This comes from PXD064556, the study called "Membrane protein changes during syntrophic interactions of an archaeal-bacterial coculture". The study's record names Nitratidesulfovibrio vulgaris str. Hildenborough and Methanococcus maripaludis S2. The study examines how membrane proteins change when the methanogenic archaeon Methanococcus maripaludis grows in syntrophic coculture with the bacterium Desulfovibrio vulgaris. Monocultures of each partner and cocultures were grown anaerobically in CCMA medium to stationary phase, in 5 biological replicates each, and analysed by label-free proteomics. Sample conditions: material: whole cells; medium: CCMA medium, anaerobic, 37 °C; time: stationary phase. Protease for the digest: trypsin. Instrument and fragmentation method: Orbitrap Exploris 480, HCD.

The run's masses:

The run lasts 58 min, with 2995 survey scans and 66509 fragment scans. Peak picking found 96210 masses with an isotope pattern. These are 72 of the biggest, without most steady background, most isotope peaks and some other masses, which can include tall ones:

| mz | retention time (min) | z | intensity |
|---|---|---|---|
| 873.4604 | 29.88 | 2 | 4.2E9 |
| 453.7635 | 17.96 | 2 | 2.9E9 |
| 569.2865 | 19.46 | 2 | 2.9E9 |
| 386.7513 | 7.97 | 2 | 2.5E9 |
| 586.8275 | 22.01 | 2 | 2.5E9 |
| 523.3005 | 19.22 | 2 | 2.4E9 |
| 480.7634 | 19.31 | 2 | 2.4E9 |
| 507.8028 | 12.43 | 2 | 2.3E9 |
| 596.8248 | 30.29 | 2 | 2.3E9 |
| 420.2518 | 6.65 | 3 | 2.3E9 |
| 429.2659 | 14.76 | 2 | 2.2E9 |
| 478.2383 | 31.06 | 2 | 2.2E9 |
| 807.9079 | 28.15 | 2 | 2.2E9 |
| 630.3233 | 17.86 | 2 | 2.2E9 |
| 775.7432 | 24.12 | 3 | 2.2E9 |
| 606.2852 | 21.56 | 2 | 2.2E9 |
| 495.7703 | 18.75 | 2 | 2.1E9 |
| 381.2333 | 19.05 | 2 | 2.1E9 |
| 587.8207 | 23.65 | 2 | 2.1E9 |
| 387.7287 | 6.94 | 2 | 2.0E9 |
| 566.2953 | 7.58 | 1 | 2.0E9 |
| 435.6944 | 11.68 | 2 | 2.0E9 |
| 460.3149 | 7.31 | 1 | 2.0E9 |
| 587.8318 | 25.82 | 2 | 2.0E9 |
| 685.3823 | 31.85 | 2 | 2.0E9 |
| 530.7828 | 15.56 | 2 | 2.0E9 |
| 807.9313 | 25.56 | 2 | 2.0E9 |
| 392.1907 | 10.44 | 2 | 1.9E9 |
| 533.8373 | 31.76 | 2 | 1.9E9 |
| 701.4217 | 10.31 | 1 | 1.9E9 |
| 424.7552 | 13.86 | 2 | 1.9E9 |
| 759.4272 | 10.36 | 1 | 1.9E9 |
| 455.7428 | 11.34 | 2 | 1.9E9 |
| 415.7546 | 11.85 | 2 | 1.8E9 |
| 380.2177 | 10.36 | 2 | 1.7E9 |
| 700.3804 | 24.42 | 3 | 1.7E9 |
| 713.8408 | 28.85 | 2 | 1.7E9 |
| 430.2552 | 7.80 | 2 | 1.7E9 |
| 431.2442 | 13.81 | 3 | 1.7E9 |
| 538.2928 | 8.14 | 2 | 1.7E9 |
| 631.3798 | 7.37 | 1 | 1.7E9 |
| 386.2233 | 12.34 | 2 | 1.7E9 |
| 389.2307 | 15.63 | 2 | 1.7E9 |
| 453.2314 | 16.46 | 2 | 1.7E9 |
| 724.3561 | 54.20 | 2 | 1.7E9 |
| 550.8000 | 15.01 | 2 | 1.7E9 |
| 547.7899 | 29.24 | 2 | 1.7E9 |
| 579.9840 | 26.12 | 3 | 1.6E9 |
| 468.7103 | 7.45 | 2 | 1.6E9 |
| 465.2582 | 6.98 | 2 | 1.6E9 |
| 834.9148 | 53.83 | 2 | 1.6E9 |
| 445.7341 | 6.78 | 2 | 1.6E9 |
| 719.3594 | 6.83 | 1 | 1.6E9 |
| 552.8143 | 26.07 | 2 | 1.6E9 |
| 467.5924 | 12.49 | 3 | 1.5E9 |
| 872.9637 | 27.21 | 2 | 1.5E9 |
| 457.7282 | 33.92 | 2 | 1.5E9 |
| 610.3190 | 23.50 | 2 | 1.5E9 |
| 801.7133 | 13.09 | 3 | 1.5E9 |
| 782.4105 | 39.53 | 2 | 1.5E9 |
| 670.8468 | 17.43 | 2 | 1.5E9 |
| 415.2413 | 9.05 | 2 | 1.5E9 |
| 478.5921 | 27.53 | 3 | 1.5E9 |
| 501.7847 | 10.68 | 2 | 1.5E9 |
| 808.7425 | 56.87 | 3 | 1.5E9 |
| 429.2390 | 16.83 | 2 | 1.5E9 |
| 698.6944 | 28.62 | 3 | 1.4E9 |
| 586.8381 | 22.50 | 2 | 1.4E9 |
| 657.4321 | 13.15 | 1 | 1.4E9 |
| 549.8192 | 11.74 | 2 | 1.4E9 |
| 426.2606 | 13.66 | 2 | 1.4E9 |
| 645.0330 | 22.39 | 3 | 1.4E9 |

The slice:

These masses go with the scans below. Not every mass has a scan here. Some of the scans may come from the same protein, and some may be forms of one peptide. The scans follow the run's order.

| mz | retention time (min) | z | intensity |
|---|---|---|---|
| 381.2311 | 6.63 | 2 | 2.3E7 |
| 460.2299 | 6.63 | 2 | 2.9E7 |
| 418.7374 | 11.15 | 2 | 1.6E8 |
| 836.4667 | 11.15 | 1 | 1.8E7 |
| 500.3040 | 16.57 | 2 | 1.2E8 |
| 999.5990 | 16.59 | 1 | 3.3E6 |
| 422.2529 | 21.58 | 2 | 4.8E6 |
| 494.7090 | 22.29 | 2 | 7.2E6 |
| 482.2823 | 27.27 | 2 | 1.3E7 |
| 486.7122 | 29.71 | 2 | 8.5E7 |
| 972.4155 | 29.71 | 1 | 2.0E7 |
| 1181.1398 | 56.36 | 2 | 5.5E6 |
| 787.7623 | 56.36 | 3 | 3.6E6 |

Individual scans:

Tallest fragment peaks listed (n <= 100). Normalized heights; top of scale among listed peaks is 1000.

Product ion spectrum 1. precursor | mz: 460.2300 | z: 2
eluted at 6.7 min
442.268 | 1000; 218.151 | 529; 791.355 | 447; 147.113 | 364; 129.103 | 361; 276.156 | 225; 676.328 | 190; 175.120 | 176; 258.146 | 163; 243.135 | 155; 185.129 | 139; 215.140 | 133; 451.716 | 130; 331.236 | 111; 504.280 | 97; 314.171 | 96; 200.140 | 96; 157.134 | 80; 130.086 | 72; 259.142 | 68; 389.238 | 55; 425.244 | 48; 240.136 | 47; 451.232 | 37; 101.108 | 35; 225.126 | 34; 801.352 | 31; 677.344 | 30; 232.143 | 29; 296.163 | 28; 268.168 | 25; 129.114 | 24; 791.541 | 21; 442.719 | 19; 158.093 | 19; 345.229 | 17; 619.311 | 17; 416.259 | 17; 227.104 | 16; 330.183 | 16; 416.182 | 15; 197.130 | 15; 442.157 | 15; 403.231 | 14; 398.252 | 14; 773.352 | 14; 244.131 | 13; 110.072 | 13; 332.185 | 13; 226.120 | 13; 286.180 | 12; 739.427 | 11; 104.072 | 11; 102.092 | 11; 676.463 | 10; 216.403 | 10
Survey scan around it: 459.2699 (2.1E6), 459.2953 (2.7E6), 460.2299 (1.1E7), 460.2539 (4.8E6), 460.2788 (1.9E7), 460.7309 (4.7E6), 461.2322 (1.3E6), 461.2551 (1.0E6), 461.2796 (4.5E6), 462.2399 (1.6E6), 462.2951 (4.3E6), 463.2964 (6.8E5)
Fragment annotation: {"y1": 175.12, "y3": 403.23, "y4": 504.28, "y5": 619.31, "y6": 676.33, "y7": 791.36, "b2": 244.13, "b4": 416.18, "y1-NH3": 158.09, "y7-H2O": 773.35, "b2-H2O": 226.12, "b2-NH3": 227.10, "a1": 101.11, "precursor-NH3^2": 451.72, "R immonium": 129.11}
Rank 1: KDGDTVER
Confidence in the match: almost certain

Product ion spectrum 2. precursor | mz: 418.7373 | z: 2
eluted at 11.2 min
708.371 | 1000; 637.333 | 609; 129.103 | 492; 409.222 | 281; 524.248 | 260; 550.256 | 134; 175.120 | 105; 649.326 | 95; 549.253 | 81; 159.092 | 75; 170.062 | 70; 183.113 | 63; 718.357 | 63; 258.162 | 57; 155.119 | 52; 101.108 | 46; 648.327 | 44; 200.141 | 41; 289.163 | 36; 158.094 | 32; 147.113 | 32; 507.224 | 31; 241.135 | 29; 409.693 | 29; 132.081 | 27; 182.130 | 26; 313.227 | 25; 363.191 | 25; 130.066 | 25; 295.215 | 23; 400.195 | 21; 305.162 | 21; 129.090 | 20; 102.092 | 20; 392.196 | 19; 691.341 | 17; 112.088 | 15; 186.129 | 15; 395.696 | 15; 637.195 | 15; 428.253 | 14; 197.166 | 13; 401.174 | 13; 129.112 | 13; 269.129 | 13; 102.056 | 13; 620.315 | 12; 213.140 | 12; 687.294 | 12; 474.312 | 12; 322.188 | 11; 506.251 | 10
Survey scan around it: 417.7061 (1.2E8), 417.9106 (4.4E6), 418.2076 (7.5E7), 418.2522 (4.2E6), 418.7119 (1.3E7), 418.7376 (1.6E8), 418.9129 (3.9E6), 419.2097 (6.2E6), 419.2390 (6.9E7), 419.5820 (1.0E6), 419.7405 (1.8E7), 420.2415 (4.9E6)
Fragment annotation: {"y1": 175.12, "y2": 322.19, "y3": 409.22, "y4": 524.25, "y5": 637.33, "y6": 708.37, "b2": 200.14, "b3": 313.23, "b4": 428.25, "y1-NH3": 158.09, "y2-NH3": 305.16, "y3-NH3": 392.20, "y4-NH3": 507.22, "y6-NH3": 691.34, "b2-H2O": 182.13, "b2-NH3": 183.11, "b3-H2O": 295.22, "a1": 101.11, "R-NH3 immonium": 112.09, "R immonium": 129.11}
Rank 1: KAIDSFR
Confidence in the match: almost certain

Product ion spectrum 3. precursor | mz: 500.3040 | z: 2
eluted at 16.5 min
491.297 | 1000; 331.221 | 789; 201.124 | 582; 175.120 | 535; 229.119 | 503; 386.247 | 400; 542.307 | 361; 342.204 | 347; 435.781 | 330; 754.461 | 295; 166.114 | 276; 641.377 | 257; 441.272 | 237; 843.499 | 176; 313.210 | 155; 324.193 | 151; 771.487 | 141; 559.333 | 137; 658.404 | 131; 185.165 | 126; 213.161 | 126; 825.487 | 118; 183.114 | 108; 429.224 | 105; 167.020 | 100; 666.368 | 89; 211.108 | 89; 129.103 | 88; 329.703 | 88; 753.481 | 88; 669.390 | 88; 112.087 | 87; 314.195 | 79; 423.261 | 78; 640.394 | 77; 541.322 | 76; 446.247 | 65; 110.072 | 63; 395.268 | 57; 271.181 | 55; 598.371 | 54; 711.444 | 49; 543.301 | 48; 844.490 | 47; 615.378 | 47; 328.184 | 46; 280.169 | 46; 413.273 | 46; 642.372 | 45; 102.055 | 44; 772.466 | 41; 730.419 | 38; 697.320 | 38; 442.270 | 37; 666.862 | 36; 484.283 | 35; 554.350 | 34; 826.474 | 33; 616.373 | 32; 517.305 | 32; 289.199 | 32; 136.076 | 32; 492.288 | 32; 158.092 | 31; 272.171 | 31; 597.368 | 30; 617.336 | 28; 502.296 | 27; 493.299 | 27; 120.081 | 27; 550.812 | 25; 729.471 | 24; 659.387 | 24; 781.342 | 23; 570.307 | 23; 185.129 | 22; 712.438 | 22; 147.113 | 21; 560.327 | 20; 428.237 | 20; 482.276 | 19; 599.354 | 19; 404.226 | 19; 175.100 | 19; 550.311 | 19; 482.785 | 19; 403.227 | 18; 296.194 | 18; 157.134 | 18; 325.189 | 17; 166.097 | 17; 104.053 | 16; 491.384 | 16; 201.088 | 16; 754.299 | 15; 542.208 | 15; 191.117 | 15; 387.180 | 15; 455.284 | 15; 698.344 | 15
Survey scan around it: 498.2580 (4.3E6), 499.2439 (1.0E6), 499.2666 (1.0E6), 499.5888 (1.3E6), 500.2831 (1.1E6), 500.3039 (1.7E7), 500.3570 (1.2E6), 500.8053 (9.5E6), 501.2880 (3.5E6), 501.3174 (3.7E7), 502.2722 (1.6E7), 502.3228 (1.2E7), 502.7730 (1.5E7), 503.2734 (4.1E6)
Fragment annotation: {"y1": 175.12, "y2": 331.22, "y3": 446.25, "y4": 559.33, "y4^2": 280.17, "y5": 658.40, "y5^2": 329.70, "y6": 771.49, "y6^2": 386.25, "y7^2": 435.78, "b2": 229.12, "b3": 342.20, "b4": 441.27, "b6": 669.39, "b7": 825.49, "y1-NH3": 158.09, "y2-H2O": 313.21, "y2-NH3": 314.20, "y3-H2O": 428.24, "y3-NH3": 429.22, "y4-H2O": 541.32, "y4-NH3": 542.31, "y5-H2O": 640.39, "y5-NH3": 641.38, "y6-H2O": 753.48, "y6-NH3": 754.46, "b2-H2O": 211.11, "b3-H2O": 324.19, "b4-H2O": 423.26, "a1": 102.06, "a2": 201.12, "precursor-H2O^2": 491.30, "int. VL-CO": 185.17, "int. VL": 213.16, "R-NH3 immonium": 112.09}
Rank 1: EVLVLDRR
Confidence in the match: almost certain

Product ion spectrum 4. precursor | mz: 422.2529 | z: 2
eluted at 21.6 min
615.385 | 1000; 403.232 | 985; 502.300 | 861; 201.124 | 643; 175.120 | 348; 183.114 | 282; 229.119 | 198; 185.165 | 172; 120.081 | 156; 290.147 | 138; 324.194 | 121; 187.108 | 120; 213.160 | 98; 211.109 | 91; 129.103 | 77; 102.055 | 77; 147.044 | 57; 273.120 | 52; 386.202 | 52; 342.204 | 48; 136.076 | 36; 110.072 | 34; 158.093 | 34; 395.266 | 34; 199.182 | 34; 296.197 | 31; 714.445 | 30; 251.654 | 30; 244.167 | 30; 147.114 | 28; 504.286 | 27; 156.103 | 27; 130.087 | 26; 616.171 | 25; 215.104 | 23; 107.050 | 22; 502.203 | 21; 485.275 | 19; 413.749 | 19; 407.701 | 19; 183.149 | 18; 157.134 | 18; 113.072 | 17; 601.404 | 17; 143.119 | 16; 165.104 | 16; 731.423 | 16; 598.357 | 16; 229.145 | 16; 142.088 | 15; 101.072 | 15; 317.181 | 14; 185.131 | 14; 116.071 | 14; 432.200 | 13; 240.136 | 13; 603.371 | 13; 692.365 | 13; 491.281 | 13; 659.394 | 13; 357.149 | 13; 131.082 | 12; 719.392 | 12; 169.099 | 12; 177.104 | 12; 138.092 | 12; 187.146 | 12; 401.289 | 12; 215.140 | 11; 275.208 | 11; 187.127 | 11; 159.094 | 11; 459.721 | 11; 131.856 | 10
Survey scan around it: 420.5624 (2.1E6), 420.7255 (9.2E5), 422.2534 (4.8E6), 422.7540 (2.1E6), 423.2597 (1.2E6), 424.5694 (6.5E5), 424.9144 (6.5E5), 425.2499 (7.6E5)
Relative to scan 3, the neutral mass is about 156.10 Da lighter. Recurring here: scan 3's b2, b3 and y1. Moved by the same mass, divided by the ion's charge: scan 3's y3 to 290.15 (y2 here), y4 to 403.23 (y3 here), y5 to 502.30 (y4 here), y5^2 to 251.65 (y4^2 here), y6 to 615.39 (y5 here).
Fragment annotation: {"y1": 175.12, "y2": 290.15, "y3": 403.23, "y4": 502.30, "y4^2": 251.65, "y5": 615.39, "b2": 229.12, "b3": 342.20, "y1-NH3": 158.09, "y2-NH3": 273.12, "y3-NH3": 386.20, "y4-NH3": 485.28, "y5-NH3": 598.36, "b2-H2O": 211.11, "b3-H2O": 324.19, "a1": 102.06, "a2": 201.12, "int. VL-CO": 185.17, "int. VL": 213.16}
Rank 1: EVLVLDR
Confidence in the match: almost certain

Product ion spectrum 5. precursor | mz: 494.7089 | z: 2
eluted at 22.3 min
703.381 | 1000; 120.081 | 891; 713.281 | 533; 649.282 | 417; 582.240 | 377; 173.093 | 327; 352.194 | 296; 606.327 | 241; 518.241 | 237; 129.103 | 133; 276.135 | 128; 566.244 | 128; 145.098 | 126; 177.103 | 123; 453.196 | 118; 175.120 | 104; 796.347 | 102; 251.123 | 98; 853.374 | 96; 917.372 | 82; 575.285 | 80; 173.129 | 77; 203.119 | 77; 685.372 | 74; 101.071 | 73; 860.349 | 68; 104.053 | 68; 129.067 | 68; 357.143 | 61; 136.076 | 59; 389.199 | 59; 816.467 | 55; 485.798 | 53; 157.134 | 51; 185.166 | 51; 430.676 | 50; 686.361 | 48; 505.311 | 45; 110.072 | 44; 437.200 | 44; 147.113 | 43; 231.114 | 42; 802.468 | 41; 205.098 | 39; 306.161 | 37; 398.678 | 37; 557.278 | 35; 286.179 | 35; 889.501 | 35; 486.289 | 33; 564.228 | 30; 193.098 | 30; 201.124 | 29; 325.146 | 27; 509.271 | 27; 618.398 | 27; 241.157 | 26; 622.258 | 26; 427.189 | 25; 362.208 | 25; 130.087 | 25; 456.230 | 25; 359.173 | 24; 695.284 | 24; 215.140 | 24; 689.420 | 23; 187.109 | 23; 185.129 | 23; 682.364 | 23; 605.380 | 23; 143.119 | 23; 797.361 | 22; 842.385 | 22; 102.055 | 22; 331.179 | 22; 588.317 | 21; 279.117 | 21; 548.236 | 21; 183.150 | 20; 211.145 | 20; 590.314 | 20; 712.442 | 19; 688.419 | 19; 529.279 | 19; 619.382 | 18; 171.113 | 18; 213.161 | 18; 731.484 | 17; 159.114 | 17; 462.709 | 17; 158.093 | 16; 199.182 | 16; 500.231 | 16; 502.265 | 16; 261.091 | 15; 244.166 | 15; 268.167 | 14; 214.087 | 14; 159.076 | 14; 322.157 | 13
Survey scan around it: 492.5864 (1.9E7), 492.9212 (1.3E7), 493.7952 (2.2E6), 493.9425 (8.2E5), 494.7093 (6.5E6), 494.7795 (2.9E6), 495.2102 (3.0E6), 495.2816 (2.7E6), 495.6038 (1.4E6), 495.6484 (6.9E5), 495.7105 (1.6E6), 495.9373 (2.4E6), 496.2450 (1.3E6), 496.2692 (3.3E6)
Fragment annotation: {"y1": 175.12, "y2": 306.16, "y3": 453.20, "y4": 582.24, "y5": 713.28, "y5^2": 357.14, "y6": 860.35, "y6^2": 430.68, "y7": 917.37, "b2": 129.07, "b3": 276.14, "y1-NH3": 158.09, "y3-CH4SO": 389.20, "y4-CH4SO": 518.24, "y4-H2O": 564.23, "y5-CH4SO": 649.28, "y5-CH4SO^2": 325.15, "y6-CH4SO": 796.35, "y6-CH4SO^2": 398.68, "y7-CH4SO": 853.37, "a2": 101.07, "precursor-CH4SO^2": 462.71, "E immonium": 102.06, "M immonium": 104.05, "F immonium": 120.08}
Rank 1: AGFMEM[+15.9949]MR
Confidence in the match: about even
Lower-ranked matches: AGFMEMM[+15.9949]R [less likely]; AGFM[+15.9949]EMMR [less likely]
The site of the modification is ambiguous.
Probably mixed in: TAIPPFNTK (2+, m/z 494.78): y1 147.11, b2 173.09, b3 286.18, y4 509.27, y5 606.33, y6 703.38, y7 816.47

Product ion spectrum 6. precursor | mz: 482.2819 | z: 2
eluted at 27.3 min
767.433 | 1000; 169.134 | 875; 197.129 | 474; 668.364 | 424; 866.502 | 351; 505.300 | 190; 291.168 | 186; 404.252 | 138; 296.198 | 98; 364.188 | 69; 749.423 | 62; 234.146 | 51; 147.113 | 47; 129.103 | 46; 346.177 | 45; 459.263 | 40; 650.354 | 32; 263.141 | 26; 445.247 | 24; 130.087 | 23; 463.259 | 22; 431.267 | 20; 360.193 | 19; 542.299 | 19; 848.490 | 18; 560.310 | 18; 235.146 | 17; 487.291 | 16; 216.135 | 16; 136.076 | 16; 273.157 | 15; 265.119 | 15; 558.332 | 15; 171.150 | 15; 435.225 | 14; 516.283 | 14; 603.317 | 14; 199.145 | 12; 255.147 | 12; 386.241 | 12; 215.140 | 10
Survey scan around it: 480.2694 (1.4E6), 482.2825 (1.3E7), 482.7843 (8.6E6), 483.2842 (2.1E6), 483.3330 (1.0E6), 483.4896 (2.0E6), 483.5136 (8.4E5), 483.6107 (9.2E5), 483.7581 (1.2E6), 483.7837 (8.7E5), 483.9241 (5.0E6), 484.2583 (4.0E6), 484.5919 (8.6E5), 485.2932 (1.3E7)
Fragment annotation: {"y1": 147.11, "y4": 404.25, "y5": 505.30, "y6": 668.36, "b2": 199.15, "b3": 296.20, "b4": 459.26, "b5": 560.31, "y1-H2O": 129.10, "y1-NH3": 130.09, "y4-H2O": 386.24, "y5-H2O": 487.29, "y6-H2O": 650.35, "b5-H2O": 542.30, "a2": 171.15, "a4": 431.27, "int. VPY": 360.19, "Y immonium": 136.08}
Rank 1: VVPYTSAVK
Confidence in the match: almost certain

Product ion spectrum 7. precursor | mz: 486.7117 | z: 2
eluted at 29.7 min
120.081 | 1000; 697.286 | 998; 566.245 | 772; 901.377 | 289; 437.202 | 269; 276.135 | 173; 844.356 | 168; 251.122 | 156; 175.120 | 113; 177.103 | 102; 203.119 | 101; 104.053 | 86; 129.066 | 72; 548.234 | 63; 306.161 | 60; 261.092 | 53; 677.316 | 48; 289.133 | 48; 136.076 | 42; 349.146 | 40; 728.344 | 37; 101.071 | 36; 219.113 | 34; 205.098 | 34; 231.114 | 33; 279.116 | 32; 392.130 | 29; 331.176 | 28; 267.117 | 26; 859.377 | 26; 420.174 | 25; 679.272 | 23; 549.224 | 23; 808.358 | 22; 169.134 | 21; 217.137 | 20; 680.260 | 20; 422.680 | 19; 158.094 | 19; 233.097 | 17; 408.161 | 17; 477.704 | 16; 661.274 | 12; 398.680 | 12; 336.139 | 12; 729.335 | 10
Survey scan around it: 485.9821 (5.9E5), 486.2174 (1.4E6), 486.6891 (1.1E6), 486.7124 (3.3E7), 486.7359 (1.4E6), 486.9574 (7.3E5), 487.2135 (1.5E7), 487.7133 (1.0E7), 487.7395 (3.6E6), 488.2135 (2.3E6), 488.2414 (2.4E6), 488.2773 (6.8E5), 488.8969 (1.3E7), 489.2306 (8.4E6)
Fragment annotation: {"y1": 175.12, "y2": 306.16, "y3": 437.20, "y4": 566.25, "y5": 697.29, "y5^2": 349.15, "y6": 844.36, "y6^2": 422.68, "y7": 901.38, "b2": 129.07, "b3": 276.14, "y1-NH3": 158.09, "y2-NH3": 289.13, "y3-NH3": 420.17, "y4-H2O": 548.23, "y4-NH3": 549.22, "y5-H2O": 679.27, "y5-NH3": 680.26, "a2": 101.07, "precursor-H2O^2": 477.70, "int. GF-CO": 177.10, "int. GF": 205.10, "int. ME-CO": 233.10, "int. FM-CO": 251.12, "int. ME": 261.09, "int. FM": 279.12, "int. GFM": 336.14, "int. MEM": 392.13, "int. FME": 408.16, "M immonium": 104.05, "F immonium": 120.08}
Rank 1: AGFMEMMR
Confidence in the match: almost certain

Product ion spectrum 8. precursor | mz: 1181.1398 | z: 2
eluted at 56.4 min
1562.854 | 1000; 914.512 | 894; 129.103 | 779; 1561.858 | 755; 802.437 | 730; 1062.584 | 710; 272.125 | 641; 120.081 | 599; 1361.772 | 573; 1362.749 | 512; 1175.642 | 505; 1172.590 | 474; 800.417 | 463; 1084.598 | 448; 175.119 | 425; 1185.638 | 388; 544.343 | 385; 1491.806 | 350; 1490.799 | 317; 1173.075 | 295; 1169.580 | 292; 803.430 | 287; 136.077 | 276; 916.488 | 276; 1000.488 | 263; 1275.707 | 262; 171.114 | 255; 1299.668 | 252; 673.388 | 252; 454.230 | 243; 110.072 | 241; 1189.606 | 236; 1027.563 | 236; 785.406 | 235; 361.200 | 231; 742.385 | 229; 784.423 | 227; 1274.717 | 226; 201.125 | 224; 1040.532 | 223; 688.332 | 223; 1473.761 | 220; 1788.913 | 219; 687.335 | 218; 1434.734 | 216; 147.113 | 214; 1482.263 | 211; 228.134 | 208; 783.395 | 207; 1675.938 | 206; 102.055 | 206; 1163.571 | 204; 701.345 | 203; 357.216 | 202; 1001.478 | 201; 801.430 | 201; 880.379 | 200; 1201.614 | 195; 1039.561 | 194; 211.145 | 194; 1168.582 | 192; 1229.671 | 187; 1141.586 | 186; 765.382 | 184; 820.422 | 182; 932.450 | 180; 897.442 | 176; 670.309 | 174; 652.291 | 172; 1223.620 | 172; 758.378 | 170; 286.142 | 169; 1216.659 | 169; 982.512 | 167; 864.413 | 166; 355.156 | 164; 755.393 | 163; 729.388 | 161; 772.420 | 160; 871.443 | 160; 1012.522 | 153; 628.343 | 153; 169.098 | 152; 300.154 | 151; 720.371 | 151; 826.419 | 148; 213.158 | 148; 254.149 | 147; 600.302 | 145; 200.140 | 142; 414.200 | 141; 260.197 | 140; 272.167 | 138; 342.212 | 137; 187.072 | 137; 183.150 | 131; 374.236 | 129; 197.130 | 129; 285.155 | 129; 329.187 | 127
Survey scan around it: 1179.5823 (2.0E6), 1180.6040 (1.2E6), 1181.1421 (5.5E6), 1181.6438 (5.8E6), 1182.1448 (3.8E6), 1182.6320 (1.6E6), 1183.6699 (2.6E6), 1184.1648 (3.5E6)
Fragment annotation: {"y1": 147.11, "y2": 260.20, "y3": 374.24, "y5": 544.34, "y6": 673.39, "y7": 802.44, "y9": 1062.58, "y11": 1274.72, "y12": 1361.77, "y13": 1490.80, "y14": 1561.86, "b3": 272.13, "b7": 687.34, "b8": 800.42, "b9": 871.44, "b10": 1000.49, "b13": 1299.67, "y3-NH3": 357.22, "y7-H2O": 784.42, "y7-NH3": 785.41, "y13-NH3": 1473.76, "y14-H2O^2": 772.42, "b5-H2O": 454.23, "b7-NH3": 670.31, "b8-NH3": 783.40, "b12-H2O": 1168.58, "b12-NH3": 1169.58, "a2": 129.10, "int. GLN": 285.16, "int. GDL": 286.14, "int. EGL": 300.15, "int. EGLN": 414.20, "E immonium": 102.06, "F immonium": 120.08, "y13 13C": 1491.81, "y14 13C": 1562.85}
Rank 1: VGDLSTNIAESVIFIEEGLNIK
Confidence in the match: almost certain

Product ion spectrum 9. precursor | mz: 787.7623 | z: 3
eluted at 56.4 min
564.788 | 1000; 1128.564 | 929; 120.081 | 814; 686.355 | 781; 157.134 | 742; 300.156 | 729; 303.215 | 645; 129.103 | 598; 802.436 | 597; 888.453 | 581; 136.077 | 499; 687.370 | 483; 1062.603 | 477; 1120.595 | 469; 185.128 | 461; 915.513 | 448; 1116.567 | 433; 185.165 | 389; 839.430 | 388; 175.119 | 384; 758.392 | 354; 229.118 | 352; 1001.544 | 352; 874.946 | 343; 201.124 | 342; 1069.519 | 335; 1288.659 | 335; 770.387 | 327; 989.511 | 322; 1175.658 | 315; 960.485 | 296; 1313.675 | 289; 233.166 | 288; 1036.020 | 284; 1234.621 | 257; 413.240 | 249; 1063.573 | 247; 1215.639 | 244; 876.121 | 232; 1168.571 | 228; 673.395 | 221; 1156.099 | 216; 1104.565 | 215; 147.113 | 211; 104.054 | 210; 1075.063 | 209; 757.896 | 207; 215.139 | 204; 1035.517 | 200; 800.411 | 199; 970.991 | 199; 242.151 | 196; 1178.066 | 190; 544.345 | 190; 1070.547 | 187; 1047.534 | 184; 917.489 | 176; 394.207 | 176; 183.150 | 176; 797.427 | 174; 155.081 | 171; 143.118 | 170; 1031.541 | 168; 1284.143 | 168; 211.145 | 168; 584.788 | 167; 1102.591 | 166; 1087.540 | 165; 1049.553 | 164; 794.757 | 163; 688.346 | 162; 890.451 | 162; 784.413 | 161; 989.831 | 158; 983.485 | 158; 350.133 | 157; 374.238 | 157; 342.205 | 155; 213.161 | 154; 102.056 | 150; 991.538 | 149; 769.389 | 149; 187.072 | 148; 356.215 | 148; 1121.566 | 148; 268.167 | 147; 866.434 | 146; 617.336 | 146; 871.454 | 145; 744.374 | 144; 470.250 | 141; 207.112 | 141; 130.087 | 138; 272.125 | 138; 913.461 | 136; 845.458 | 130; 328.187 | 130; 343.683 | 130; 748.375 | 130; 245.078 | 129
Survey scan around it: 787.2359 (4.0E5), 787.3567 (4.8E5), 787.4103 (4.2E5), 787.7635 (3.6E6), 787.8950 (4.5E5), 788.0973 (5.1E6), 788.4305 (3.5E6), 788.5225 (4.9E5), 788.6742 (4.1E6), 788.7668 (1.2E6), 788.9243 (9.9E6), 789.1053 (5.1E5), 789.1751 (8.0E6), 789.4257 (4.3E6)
The same neutral mass as scan 8, at another charge and at about the same time. The peaks in common include that scan's b8, b9, y1, y3, y5, y6, y7 and y9.
Fragment annotation: {"y1": 147.11, "y3": 374.24, "y5": 544.35, "y6": 673.40, "y7": 802.44, "y8": 915.51, "y9": 1062.60, "y10": 1175.66, "b3": 272.13, "b8": 800.41, "b9": 871.45, "b11": 1087.54, "y1-NH3": 130.09, "y6-H2O^2": 328.19, "y7-H2O": 784.41, "b10-NH3": 983.49, "b11-H2O": 1069.52, "b12-H2O": 1168.57, "a2": 129.10, "int. EGL": 300.16, "E immonium": 102.06, "F immonium": 120.08}
Rank 1: VGDLSTNIAESVIFIEEGLNIK
Confidence in the match: almost certain

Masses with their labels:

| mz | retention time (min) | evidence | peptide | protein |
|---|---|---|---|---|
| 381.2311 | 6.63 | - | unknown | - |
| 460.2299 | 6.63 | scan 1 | KDGDTVER | phoU |
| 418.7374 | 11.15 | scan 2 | KAIDSFR | phoU |
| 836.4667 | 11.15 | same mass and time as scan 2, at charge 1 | KAIDSFR | phoU |
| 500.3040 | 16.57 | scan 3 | EVLVLDRR | phoU |
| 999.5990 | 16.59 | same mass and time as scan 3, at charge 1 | EVLVLDRR | phoU |
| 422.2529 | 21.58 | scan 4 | EVLVLDR | phoU |
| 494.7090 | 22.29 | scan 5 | AGFMEM[+15.9949]MR (site uncertain) | phoU |
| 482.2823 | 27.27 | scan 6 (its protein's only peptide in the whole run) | VVPYTSAVK | Major head protein (Q727I6) (rests on one peptide) |
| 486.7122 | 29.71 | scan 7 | AGFMEMMR | phoU |
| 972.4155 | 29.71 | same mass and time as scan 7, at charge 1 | AGFMEMMR | phoU |
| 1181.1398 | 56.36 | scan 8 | VGDLSTNIAESVIFIEEGLNIK | phoU |
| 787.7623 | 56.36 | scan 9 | VGDLSTNIAESVIFIEEGLNIK | phoU |

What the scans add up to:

- Scans 1, 2, 3, 4, 5, 7, 8 and 9: 6 peptides of Phosphate-specific transport system accessory protein PhoU (phoU, Q72D45, Nitratidesulfovibrio vulgaris). These scans cover residues 132-138, 147-154, 164-179 and 193-214 of its 221 residues.